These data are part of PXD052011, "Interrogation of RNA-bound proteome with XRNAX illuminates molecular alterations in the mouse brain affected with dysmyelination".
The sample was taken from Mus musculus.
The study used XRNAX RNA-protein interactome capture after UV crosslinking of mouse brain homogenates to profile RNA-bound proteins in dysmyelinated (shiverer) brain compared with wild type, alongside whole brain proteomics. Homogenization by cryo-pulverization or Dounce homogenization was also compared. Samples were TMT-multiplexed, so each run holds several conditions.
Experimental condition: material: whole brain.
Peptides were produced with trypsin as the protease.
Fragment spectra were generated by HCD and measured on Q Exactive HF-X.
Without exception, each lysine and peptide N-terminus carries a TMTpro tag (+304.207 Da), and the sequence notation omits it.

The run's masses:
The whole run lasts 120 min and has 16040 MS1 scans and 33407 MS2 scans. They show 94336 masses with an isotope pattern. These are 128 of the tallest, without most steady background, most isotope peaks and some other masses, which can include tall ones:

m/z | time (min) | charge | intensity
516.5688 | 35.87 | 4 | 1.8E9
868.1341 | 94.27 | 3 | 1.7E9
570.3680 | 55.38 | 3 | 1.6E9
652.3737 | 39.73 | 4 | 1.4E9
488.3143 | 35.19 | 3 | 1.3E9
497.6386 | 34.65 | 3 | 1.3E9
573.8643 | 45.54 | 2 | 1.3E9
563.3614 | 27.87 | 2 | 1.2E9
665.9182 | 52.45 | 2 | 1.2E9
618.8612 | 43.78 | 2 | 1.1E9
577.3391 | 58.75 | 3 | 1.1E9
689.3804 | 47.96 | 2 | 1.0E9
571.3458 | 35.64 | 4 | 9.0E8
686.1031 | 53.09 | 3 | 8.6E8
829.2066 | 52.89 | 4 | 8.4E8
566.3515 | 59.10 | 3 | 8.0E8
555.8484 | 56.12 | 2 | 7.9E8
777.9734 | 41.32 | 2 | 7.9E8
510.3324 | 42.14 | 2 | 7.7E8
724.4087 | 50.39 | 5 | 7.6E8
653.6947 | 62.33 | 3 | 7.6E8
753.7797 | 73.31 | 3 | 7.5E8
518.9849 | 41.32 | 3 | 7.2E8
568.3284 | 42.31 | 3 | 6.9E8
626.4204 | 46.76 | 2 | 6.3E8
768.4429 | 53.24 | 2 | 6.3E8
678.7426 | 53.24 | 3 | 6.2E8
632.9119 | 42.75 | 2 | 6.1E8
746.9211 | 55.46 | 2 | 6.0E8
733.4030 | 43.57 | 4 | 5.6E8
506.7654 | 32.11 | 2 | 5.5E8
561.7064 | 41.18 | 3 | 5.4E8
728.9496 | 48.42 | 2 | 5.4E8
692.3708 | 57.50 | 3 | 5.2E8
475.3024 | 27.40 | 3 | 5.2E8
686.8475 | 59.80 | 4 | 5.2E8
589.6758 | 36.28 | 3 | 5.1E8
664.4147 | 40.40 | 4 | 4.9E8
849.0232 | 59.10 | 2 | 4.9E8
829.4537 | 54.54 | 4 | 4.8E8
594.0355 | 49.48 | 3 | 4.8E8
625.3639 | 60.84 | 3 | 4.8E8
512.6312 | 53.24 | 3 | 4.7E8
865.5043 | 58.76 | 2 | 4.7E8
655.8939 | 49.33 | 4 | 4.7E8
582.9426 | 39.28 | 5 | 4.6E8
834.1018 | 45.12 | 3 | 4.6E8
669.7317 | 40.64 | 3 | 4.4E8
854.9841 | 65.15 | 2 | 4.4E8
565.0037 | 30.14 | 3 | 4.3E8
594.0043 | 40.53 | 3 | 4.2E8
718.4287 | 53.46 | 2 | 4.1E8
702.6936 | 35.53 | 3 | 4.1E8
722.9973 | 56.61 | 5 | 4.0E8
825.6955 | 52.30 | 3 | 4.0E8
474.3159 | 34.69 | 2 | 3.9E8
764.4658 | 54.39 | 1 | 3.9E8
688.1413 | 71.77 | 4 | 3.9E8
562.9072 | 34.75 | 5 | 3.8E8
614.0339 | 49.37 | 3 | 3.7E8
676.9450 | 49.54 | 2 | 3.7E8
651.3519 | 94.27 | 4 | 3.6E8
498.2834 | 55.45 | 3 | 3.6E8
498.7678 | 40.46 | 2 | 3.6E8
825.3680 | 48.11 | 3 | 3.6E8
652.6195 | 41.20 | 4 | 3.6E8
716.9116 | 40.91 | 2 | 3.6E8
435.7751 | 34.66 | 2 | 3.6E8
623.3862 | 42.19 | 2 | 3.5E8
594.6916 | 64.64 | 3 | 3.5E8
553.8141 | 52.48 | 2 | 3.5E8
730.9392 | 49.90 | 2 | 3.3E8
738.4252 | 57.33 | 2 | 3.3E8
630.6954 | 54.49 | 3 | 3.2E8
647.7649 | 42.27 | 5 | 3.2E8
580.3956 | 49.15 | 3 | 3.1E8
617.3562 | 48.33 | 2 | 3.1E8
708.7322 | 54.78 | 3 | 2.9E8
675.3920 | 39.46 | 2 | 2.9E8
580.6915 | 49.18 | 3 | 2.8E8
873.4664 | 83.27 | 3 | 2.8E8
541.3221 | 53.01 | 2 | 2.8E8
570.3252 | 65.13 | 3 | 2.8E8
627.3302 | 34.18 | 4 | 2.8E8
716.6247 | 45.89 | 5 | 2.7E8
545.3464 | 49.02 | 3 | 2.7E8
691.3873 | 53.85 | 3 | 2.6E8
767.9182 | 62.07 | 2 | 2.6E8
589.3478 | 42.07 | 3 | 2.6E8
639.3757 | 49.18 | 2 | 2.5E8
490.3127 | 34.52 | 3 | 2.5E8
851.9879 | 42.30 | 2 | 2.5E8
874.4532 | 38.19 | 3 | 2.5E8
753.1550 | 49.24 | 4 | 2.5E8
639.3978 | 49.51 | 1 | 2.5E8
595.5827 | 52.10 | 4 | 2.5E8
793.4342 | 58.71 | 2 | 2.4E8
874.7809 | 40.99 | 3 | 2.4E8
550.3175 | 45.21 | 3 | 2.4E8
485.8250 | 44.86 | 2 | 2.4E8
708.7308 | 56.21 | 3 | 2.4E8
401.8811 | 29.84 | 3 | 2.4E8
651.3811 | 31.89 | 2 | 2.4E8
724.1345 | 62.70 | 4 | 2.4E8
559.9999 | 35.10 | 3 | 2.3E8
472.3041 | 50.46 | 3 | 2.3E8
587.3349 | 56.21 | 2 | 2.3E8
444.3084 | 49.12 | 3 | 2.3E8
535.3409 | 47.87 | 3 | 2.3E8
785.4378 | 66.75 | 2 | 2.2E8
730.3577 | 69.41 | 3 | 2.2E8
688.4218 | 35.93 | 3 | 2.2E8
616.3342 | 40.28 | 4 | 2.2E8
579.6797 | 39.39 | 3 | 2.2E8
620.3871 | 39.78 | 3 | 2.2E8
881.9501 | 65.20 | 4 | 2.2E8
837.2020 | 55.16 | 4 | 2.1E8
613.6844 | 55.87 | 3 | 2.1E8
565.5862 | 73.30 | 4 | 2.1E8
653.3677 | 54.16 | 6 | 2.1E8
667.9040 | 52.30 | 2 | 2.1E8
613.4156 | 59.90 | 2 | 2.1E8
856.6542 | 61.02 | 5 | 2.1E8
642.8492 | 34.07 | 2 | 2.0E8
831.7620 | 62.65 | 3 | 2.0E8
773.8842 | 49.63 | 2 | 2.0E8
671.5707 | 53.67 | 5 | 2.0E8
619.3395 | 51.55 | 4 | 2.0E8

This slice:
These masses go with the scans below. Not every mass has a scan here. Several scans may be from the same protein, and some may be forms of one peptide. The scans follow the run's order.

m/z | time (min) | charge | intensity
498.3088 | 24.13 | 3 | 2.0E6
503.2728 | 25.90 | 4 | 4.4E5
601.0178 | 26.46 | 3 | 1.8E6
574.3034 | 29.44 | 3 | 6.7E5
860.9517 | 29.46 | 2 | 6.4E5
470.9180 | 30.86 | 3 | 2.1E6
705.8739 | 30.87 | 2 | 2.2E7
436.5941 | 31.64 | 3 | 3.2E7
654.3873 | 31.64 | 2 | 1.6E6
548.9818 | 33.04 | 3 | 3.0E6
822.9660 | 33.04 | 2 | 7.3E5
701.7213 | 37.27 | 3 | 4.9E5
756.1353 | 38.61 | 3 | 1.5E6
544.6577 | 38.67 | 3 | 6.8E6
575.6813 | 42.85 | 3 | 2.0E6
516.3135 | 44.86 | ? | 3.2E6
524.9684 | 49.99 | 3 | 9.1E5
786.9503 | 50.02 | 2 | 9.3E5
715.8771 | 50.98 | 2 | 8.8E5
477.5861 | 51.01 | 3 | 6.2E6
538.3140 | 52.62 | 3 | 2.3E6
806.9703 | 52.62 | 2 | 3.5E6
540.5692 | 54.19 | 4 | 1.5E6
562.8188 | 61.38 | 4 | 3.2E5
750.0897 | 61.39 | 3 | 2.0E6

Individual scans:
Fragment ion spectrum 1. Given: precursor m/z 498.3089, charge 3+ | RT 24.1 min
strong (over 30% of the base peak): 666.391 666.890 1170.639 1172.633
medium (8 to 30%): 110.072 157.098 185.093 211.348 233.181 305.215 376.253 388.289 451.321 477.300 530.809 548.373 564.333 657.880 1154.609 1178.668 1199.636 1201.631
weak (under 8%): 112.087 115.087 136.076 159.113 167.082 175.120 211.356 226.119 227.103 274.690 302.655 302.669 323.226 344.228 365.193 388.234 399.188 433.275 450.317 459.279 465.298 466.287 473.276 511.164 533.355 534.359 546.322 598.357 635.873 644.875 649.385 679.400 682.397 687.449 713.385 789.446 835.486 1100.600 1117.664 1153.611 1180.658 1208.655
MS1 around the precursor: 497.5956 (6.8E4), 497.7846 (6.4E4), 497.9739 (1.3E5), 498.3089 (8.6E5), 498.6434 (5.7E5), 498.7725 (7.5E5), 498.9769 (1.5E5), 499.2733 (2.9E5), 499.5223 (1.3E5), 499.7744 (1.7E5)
Candidate: ATSPQRPK
Certainty: 99%
Other possibilities: none
Ions assigned: [(451.32, "y1"), (548.37, "y2"), (274.69, "y2 2+"), (465.30, "y5 2+"), (1117.66, "y7"), (376.25, "b1"), (477.30, "b2"), (564.33, "b3"), (789.45, "b5"), (473.28, "b6 2+"), (687.45, "y3-NH3"), (344.23, "y3-NH3 2+"), (546.32, "b3-H2O"), (112.09, "imm. R-NH3"), (305.22, "whole tag")]

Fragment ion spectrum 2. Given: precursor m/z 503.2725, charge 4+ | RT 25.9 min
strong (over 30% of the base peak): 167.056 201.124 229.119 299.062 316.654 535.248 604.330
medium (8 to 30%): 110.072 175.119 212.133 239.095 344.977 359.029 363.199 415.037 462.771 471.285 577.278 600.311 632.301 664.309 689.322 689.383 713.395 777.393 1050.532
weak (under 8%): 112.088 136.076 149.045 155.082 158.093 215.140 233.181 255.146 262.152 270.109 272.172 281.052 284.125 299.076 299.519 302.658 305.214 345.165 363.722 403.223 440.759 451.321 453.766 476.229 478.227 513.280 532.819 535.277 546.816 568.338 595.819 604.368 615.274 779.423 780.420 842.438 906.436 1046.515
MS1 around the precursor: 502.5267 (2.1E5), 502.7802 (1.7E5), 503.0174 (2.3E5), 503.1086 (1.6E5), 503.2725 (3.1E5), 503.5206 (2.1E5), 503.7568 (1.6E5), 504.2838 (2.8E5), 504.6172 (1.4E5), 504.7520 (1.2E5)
Candidate: QHRPTPADLGPGDTSR at M+1
Certainty: 99%
Other possibilities: none
Ions assigned: [(175.12, "y1"), (262.15, "y2"), (363.20, "y3"), (478.23, "y4"), (535.25, "y5"), (632.30, "y6"), (316.65, "y6 2+"), (689.32, "y7"), (345.17, "y7 2+"), (363.72, "b3 2+"), (462.77, "b5 2+"), (546.82, "b7 2+"), (604.33, "b8 2+"), (403.22, "b8 3+"), (689.38, "b10 2+"), (158.09, "y1-NH3"), (615.27, "y6-NH3"), (453.77, "b5-H2O 2+"), (595.82, "b8-NH3 2+"), (270.11, "int(PGD)"), (284.13, "int(PAD)"), (110.07, "imm. H"), (112.09, "imm. R-NH3"), (305.21, "whole tag")]

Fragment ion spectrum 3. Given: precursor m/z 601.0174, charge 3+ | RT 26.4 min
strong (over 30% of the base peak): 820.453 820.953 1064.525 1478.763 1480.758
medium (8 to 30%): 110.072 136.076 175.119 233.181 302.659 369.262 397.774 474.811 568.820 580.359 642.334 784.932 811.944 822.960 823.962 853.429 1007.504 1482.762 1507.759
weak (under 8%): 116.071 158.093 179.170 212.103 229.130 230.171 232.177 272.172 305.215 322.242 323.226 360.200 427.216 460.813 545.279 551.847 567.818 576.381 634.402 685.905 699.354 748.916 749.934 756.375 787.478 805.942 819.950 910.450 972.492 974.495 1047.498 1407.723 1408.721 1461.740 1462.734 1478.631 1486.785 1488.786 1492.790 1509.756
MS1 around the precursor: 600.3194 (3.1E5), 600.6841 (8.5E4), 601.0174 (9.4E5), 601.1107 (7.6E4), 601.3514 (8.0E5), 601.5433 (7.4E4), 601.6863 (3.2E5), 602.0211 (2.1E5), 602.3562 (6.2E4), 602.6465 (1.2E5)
Candidate: KGPGPGGPGGAGGAR
Certainty: 99%
Other possibilities: none
Ions assigned: [(175.12, "y1"), (360.20, "y4"), (545.28, "y7"), (642.33, "y8"), (699.35, "y9"), (756.38, "y10"), (853.43, "y11"), (427.22, "y11 2+"), (910.45, "y12"), (1007.50, "y13"), (1064.53, "y14"), (369.26, "b1 2+"), (397.77, "b2 2+"), (474.81, "b4 2+"), (551.85, "b6 2+"), (580.36, "b7 2+"), (685.91, "b10 2+"), (749.93, "b12 2+"), (158.09, "y1-NH3"), (229.13, "y2-NH3"), (1047.50, "y14-NH3"), (212.10, "int(GPG)"), (305.22, "whole tag")]

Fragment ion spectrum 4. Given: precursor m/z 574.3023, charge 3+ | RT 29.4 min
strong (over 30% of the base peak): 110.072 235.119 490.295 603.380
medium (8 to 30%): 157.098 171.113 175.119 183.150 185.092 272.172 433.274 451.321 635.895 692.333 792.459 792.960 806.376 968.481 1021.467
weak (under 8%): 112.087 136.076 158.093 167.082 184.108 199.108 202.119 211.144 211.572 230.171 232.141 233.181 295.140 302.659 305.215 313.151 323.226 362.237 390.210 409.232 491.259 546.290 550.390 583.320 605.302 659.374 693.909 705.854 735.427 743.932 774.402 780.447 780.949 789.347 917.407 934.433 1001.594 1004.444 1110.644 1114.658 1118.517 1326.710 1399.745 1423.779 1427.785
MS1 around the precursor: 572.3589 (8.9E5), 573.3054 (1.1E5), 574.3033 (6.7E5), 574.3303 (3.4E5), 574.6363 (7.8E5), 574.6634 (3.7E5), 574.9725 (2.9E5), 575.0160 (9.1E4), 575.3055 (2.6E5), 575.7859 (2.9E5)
Candidate: GAGLPSQNSNTGTGR
Certainty: 99%
Other possibilities: none
Ions assigned: [(175.12, "y1"), (232.14, "y2"), (390.21, "y4"), (491.26, "y5"), (605.30, "y6"), (692.33, "y7"), (806.38, "y8"), (934.43, "y9"), (1021.47, "y10"), (1118.52, "y11"), (362.24, "b1"), (433.27, "b2"), (490.30, "b3"), (603.38, "b4"), (158.09, "y1-NH3"), (789.35, "y8-NH3"), (917.41, "y9-NH3"), (1004.44, "y10-NH3"), (295.14, "int(PSQ-H2O)"), (313.15, "int(PSQ)"), (112.09, "imm. R-NH3"), (305.22, "whole tag")]

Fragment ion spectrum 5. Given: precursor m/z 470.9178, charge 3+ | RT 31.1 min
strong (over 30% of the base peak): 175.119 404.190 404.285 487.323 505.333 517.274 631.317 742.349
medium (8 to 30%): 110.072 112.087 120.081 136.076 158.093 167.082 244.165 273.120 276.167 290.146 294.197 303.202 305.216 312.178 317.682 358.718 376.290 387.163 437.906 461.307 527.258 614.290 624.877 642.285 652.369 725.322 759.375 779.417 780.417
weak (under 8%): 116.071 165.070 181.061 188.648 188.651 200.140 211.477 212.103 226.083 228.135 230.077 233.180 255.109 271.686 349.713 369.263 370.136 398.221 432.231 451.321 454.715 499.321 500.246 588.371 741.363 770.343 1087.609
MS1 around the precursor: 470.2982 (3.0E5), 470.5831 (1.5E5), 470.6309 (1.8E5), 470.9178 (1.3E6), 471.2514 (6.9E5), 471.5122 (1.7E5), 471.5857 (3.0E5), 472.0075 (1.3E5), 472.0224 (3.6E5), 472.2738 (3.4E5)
Candidate: VTM(ox)QNLNDR
Certainty: 99%
Other possibilities: none
Ions assigned: [(175.12, "y1"), (290.15, "y2"), (404.19, "y3"), (517.27, "y4"), (631.32, "y5"), (759.38, "y6"), (404.29, "b1"), (505.33, "b2"), (652.37, "b3"), (158.09, "y1-NH3"), (273.12, "y2-NH3"), (387.16, "y3-NH3"), (500.25, "y4-NH3"), (614.29, "y5-NH3"), (741.36, "y6-H2O"), (742.35, "y6-NH3"), (487.32, "b2-H2O"), (588.37, "b3-CH4SO"), (376.29, "a1"), (200.14, "int(NL-CO)"), (228.14, "int(NL)"), (230.08, "int(ND)"), (112.09, "imm. R-NH3"), (305.22, "whole tag")]

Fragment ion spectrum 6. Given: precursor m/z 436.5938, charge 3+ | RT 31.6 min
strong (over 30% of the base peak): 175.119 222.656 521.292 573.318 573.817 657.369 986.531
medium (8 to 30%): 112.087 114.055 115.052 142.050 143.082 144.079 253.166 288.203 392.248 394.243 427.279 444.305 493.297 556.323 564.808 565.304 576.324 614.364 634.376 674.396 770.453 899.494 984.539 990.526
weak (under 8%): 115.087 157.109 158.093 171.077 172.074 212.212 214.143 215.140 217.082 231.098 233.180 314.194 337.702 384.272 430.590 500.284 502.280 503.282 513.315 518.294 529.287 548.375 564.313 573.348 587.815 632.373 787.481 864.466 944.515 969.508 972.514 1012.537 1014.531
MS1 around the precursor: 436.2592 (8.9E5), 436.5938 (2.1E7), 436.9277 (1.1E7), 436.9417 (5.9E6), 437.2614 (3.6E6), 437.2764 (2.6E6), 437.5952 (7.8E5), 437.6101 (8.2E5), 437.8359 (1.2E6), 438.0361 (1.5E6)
Candidate: SEITELRR
Certainty: 99%
Other possibilities: none
Ions assigned: [(175.12, "y1"), (444.31, "y3"), (222.66, "y3 2+"), (573.35, "y4"), (674.40, "y5"), (337.70, "y5 2+"), (787.48, "y6"), (394.24, "y6 2+"), (392.25, "b1"), (521.29, "b2"), (634.38, "b3"), (864.47, "b5"), (157.11, "y1-H2O"), (158.09, "y1-NH3"), (314.19, "y2-NH3"), (427.28, "y3-NH3"), (214.14, "y3-NH3 2+"), (556.32, "y4-NH3"), (657.37, "y5-NH3"), (770.45, "y6-NH3"), (899.49, "y7-NH3"), (503.28, "b2-H2O"), (493.30, "a2"), (430.59, "parent-H2O 3+"), (215.14, "int(IT)"), (231.10, "int(TE)"), (500.28, "int(TELR)"), (112.09, "imm. R-NH3")]

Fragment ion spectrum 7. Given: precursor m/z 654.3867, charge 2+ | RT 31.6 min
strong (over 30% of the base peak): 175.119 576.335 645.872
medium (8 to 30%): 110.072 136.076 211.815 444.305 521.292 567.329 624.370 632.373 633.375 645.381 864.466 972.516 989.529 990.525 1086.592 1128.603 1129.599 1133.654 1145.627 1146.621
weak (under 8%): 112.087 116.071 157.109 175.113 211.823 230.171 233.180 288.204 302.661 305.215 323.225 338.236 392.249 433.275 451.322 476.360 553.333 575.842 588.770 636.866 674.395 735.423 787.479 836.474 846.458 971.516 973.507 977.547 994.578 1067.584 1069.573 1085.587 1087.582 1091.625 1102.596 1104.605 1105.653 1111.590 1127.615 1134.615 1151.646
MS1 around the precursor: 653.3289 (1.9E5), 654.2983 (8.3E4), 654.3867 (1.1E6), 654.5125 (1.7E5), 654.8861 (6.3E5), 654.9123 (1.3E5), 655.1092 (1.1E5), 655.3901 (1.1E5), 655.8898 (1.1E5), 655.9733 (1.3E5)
Same neutral mass as scan 6, in a different charge state and at about the same time. Shared peaks include that scan's b1, b2, b5, y1, y3, y5 and y6.
Candidate: SEITELRR
Certainty: 99%
Other possibilities: none
Ions assigned: [(175.12, "y1"), (444.31, "y3"), (674.40, "y5"), (787.48, "y6"), (392.25, "b1"), (521.29, "b2"), (735.42, "b4"), (864.47, "b5"), (977.55, "b6"), (1133.65, "b7"), (567.33, "b7 2+"), (157.11, "y1-H2O"), (846.46, "b5-H2O"), (836.47, "a5"), (1105.65, "a7"), (645.38, "parent-H2O 2+"), (645.87, "parent-NH3 2+"), (112.09, "imm. R-NH3"), (305.22, "whole tag")]

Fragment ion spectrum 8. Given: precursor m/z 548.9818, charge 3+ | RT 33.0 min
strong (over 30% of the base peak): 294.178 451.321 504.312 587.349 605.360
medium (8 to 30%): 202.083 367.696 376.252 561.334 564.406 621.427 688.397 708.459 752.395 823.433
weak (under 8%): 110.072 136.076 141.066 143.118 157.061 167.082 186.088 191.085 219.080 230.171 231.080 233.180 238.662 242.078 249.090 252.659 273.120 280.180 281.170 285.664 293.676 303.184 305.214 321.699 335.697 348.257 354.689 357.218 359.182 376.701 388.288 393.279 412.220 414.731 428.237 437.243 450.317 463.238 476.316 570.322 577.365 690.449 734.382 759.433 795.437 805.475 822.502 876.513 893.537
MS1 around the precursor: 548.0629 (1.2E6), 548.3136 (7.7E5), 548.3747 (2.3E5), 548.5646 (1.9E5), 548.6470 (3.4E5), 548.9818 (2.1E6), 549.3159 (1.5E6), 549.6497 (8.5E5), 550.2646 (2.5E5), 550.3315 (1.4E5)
Candidate: AQTM(ox)ANSGIK
Certainty: 99%
Other possibilities: none
Ions assigned: [(451.32, "y1"), (564.41, "y2"), (621.43, "y3"), (708.46, "y4"), (822.50, "y5"), (893.54, "y6"), (376.25, "b1"), (504.31, "b2"), (605.36, "b3"), (752.40, "b4"), (823.43, "b5"), (690.45, "y4-H2O"), (805.48, "y5-NH3"), (876.51, "y6-NH3"), (587.35, "b3-H2O"), (688.40, "b4-CH4SO"), (734.38, "b4-H2O"), (759.43, "b5-CH4SO"), (348.26, "a1"), (476.32, "a2"), (577.37, "a3"), (795.44, "a5"), (186.09, "int(AN)"), (191.09, "int(M(ox)A-CO)"), (202.08, "int(NS)"), (219.08, "int(M(ox)A)"), (231.08, "int(TM(ox)-H2O)"), (249.09, "int(TM(ox))"), (273.12, "int(ANS)"), (305.21, "whole tag")]

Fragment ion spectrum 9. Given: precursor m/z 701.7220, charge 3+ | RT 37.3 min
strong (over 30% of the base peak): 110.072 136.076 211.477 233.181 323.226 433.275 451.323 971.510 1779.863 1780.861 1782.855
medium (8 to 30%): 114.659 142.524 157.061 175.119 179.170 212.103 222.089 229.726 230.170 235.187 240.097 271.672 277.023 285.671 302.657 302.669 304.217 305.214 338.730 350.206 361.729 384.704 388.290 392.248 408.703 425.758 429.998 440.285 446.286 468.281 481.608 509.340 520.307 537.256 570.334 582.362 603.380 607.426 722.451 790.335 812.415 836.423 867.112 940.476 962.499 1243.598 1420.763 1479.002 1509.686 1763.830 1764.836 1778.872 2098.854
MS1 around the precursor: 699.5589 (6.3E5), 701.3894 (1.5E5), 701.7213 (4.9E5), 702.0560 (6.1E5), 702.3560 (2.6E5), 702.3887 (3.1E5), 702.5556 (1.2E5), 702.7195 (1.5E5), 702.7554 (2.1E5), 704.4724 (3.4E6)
Candidate: SQYEQLAEQN(deam)RK
Certainty: 99%
Other possibilities: none
Ions assigned: [(451.32, "y1"), (607.43, "y2"), (304.22, "y2 2+"), (722.45, "y3"), (361.73, "y3 2+"), (425.76, "y4 2+"), (392.25, "b1"), (520.31, "b2"), (812.42, "b4"), (940.48, "b5"), (136.08, "imm. Y"), (305.21, "whole tag")]

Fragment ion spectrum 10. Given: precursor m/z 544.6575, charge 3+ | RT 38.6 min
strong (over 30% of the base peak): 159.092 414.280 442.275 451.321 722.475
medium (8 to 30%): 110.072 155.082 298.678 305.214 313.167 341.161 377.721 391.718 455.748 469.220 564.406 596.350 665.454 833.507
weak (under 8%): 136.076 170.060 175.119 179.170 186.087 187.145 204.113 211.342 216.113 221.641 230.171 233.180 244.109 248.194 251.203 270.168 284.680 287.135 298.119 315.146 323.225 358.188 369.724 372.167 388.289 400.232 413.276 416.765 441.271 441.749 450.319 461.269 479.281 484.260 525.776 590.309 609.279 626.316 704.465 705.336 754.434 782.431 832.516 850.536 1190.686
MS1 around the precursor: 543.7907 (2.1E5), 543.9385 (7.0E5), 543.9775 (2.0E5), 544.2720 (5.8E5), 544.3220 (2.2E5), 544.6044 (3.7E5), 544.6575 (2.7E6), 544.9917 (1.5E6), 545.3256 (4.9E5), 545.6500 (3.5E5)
Candidate: HPGWQGTLK
Certainty: 99%
Other possibilities: none
Ions assigned: [(451.32, "y1"), (564.41, "y2"), (665.45, "y3"), (722.48, "y4"), (850.54, "y5"), (1190.69, "y8"), (442.28, "b1"), (221.64, "b1 2+"), (270.17, "b2 2+"), (596.35, "b3"), (298.68, "b3 2+"), (782.43, "b4"), (391.72, "b4 2+"), (455.75, "b5 2+"), (484.26, "b6 2+"), (704.47, "y4-H2O"), (832.52, "y5-H2O"), (833.51, "y5-NH3"), (416.77, "y5-H2O 2+"), (525.78, "b7-H2O 2+"), (414.28, "a1"), (754.43, "a4"), (155.08, "int(PG)"), (186.09, "int(QG)"), (216.11, "int(GW-CO)"), (244.11, "int(GW)"), (287.14, "int(QGT)"), (315.15, "int(WQ)"), (341.16, "int(PGW)"), (372.17, "int(GWQ)"), (469.22, "int(PGWQ)"), (110.07, "imm. H"), (159.09, "imm. W"), (305.21, "whole tag")]

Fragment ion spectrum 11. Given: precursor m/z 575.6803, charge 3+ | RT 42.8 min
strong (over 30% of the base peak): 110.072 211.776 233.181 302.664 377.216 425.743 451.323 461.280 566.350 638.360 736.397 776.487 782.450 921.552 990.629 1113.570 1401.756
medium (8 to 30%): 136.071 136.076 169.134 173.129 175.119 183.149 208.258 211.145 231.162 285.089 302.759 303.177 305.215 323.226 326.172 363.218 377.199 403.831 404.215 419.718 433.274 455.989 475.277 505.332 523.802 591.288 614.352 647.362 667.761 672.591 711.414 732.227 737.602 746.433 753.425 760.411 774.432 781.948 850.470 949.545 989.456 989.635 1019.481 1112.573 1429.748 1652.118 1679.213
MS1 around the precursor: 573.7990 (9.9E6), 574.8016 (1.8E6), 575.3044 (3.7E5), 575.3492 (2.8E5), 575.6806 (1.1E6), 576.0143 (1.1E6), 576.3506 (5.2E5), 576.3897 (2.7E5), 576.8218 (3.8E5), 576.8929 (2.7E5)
Candidate: RYEPVPLDK
Certainty: 99%
Other possibilities: none
Ions assigned: [(451.32, "y1"), (566.35, "y2"), (776.49, "y4"), (231.16, "b1 2+"), (753.43, "b3"), (377.22, "b3 2+"), (850.47, "b4"), (425.74, "b4 2+"), (949.55, "b5"), (475.28, "b5 2+"), (523.80, "b6 2+"), (736.40, "b3-NH3"), (921.55, "a5"), (326.17, "int(EPV)"), (136.08, "imm. Y"), (305.22, "whole tag")]

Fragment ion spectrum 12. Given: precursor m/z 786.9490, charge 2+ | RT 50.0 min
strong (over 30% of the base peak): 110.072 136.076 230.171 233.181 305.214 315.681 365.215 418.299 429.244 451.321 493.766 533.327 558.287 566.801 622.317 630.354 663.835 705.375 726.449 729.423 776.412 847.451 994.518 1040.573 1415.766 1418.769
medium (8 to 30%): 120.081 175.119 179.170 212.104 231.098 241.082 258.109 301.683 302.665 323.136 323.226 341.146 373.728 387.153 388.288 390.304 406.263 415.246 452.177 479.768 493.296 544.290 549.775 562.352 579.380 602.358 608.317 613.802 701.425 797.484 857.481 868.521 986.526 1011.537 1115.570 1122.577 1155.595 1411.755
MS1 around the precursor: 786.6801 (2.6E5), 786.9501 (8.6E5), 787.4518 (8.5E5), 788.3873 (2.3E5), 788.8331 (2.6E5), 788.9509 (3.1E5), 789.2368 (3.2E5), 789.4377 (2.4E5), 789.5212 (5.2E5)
Candidate: LDGDAAFQK
Certainty: 99%
Other possibilities: none
Ions assigned: [(451.32, "y1"), (579.38, "y2"), (726.45, "y3"), (797.48, "y4"), (868.52, "y5"), (1040.57, "y7"), (1155.60, "y8"), (418.30, "b1"), (533.33, "b2"), (705.38, "b4"), (776.41, "b5"), (847.45, "b6"), (994.52, "b7"), (1122.58, "b8"), (390.30, "a1"), (562.35, "a3"), (258.11, "int(DAA)"), (120.08, "imm. F"), (305.21, "whole tag")]

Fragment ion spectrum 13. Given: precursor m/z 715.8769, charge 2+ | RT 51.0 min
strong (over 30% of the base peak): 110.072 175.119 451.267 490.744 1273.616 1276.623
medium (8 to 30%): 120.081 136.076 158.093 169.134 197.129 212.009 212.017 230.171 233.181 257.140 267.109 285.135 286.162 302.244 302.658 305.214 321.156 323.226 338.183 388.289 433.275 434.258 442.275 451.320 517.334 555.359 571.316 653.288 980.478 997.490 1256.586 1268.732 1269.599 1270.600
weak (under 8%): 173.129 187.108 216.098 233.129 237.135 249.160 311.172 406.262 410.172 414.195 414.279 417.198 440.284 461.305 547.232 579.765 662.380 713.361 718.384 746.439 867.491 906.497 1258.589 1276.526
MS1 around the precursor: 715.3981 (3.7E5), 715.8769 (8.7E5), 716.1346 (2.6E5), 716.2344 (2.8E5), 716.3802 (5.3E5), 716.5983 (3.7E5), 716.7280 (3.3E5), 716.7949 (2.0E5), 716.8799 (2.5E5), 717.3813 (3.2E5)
Candidate: EHFFDLYR
Certainty: 99%
Other possibilities: none
Ions assigned: [(175.12, "y1"), (338.18, "y2"), (451.27, "y3"), (713.36, "y5"), (997.49, "y7"), (434.26, "b1"), (571.32, "b2"), (718.38, "b3"), (980.48, "b5"), (490.74, "b5 2+"), (158.09, "y1-NH3"), (321.16, "y2-NH3"), (406.26, "a1"), (257.14, "int(HF-CO)"), (285.14, "int(HF)"), (410.17, "int(FFD)"), (547.23, "int(HFFD)"), (110.07, "imm. H"), (120.08, "imm. F"), (136.08, "imm. Y"), (305.21, "whole tag")]

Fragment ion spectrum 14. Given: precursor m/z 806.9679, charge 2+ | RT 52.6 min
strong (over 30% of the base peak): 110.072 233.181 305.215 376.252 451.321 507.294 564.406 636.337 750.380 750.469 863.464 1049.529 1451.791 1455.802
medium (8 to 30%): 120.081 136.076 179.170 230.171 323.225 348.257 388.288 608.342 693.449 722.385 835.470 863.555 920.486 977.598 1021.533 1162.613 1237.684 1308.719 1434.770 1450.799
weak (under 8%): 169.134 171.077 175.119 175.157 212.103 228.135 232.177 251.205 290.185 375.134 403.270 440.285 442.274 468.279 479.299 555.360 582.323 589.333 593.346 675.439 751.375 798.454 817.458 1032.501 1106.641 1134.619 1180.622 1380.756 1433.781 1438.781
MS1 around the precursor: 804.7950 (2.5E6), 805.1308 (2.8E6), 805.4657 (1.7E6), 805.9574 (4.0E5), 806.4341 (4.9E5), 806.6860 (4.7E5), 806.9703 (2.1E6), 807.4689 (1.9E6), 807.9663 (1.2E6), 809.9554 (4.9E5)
Candidate: AMENIGELK
Certainty: 99%
Other possibilities: none
Ions assigned: [(451.32, "y1"), (564.41, "y2"), (693.45, "y3"), (750.47, "y4"), (863.56, "y5"), (977.60, "y6"), (1106.64, "y7"), (1237.68, "y8"), (376.25, "b1"), (507.29, "b2"), (636.34, "b3"), (750.38, "b4"), (863.46, "b5"), (920.49, "b6"), (1049.53, "b7"), (1162.61, "b8"), (675.44, "y3-H2O"), (1032.50, "b7-NH3"), (348.26, "a1"), (479.30, "a2"), (608.34, "a3"), (722.39, "a4"), (835.47, "a5"), (1021.53, "a7"), (1134.62, "a8"), (798.45, "parent-NH3 2+"), (228.14, "int(NI)"), (375.13, "int(MEN)"), (305.22, "whole tag")]

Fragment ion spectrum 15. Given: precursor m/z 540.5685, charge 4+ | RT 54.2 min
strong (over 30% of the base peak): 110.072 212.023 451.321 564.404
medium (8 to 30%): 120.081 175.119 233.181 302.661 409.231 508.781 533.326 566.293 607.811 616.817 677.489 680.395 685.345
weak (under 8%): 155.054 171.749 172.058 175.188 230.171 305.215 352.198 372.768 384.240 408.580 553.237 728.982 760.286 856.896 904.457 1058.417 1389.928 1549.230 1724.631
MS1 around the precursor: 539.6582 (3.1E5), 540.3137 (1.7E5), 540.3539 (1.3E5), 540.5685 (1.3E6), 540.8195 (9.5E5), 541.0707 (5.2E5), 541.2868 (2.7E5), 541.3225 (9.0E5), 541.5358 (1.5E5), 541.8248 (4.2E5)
Candidate: LDFHAQDTHLILK
Certainty: 99%
Other possibilities: none
Ions assigned: [(451.32, "y1"), (564.40, "y2"), (677.49, "y3"), (533.33, "b2"), (680.40, "b3"), (409.23, "b4 2+"), (508.78, "b6 2+"), (566.29, "b7 2+"), (616.82, "b8 2+"), (685.35, "b9 2+"), (607.81, "b8-H2O 2+"), (352.20, "int(THL)"), (110.07, "imm. H"), (120.08, "imm. F"), (305.22, "whole tag")]

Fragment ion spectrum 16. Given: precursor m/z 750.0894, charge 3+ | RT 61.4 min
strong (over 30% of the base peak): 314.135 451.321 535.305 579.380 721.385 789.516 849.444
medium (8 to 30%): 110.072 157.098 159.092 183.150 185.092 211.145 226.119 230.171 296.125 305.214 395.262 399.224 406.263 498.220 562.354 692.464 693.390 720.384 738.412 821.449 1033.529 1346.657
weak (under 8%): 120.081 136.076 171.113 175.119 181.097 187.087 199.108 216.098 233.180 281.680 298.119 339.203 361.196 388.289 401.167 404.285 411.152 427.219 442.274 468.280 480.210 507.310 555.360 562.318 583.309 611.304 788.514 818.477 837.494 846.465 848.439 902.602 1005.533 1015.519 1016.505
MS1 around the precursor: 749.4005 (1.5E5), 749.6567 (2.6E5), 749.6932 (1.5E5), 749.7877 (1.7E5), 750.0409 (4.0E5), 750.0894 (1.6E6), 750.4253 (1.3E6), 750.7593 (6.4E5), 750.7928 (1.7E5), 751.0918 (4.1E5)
Candidate: TEWQPSPTDIPLQK
Certainty: 99%
Other possibilities: none
Ions assigned: [(451.32, "y1"), (579.38, "y2"), (692.46, "y3"), (789.52, "y4"), (395.26, "y4 2+"), (902.60, "y5"), (406.26, "b1"), (535.31, "b2"), (721.39, "b3"), (849.44, "b4"), (1033.53, "b6"), (1346.66, "b9"), (562.35, "y2-NH3"), (281.68, "y2-NH3 2+"), (1015.52, "b6-H2O"), (1016.51, "b6-NH3"), (507.31, "a2"), (693.39, "a3"), (821.45, "a4"), (1005.53, "a6"), (157.10, "int(PS-CO)"), (171.11, "int(PT-CO)"), (181.10, "int(PT-H2O)"), (183.15, "int(IP-CO)"), (185.09, "int(PS)"), (199.11, "int(PT)"), (211.15, "int(IP)"), (226.12, "int(QP)"), (296.13, "int(PTD-H2O)"), (314.14, "int(PTD)"), (339.20, "int(PLQ)"), (401.17, "int(SPTD)"), (427.22, "int(PTDI)"), (498.22, "int(PSPTD)"), (611.30, "int(PSPTDI)"), (159.09, "imm. W"), (305.21, "whole tag")]

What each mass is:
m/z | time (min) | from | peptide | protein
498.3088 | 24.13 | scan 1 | ATSPQRPK | Mobp
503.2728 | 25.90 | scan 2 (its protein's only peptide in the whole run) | QHRPTPADLGPGDTSR at M+1 | Cep170b (rests on one peptide)
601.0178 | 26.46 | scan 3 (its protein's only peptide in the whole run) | KGPGPGGPGGAGGAR | Nrgn (rests on one peptide)
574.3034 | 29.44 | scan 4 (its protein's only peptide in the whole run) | GAGLPSQNSNTGTGR | Gpatch8 (rests on one peptide)
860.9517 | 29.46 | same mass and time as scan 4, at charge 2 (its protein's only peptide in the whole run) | GAGLPSQNSNTGTGR | Gpatch8 (rests on one peptide)
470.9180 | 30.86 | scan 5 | VTM(ox)QNLNDR | KRT10 of Homo sapiens (or a close relative), a contaminant
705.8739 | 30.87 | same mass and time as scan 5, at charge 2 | VTM(ox)QNLNDR | KRT10 of Homo sapiens (or a close relative), a contaminant
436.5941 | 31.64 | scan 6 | SEITELRR | KRT10 of Homo sapiens (or a close relative), a contaminant
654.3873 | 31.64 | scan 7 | SEITELRR | KRT10 of Homo sapiens (or a close relative), a contaminant
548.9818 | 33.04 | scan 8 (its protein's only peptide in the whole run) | AQTM(ox)ANSGIK | Aimp1 (rests on one peptide)
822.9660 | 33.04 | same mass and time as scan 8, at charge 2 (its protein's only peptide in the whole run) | AQTM(ox)ANSGIK | Aimp1 (rests on one peptide)
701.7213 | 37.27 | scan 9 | SQYEQLAEQN(deam)RK | KRT10 of Homo sapiens (or a close relative), a contaminant
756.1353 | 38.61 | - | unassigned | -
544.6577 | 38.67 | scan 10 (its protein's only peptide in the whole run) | HPGWQGTLK | Cel (rests on one peptide)
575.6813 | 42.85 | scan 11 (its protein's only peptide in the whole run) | RYEPVPLDK | Shfl (rests on one peptide)
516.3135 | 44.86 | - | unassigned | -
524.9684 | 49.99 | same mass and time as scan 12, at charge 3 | LDGDAAFQK | Ank2
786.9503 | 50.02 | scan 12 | LDGDAAFQK | Ank2
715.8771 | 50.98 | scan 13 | EHFFDLYR | Ank2
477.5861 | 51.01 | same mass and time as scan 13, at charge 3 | EHFFDLYR | Ank2
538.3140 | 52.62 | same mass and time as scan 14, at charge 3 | AMENIGELK | Ddx46
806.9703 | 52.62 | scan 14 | AMENIGELK | Ddx46
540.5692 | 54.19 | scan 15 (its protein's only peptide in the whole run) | LDFHAQDTHLILK | Cep170b (rests on one peptide)
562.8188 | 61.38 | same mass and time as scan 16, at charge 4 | TEWQPSPTDIPLQK | Ank2
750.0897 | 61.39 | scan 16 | TEWQPSPTDIPLQK | Ank2

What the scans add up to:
- Scans 2 and 15: 2 peptides of Centrosomal protein of 170 kDa protein B (Cep170b, Q80U49). These scans cover residues 897-909 and 1004-1019 of its 1574 residues.
- Scans 5, 6, 7 and 9: 3 peptides of Keratin, type I cytoskeletal 10 (KRT10, P13645, Homo sapiens), a common contaminant. These scans cover residues 148-156, 323-334 and 363-370 of its 584 residues. 1 of the peptides could also come from a close relative.
- Scans 12, 13 and 16: 3 peptides of Ankyrin-2 (Ank2, Q8C8R3). These scans cover residues 3310-3323, 3418-3425 and 3803-3811 of its 3898 residues.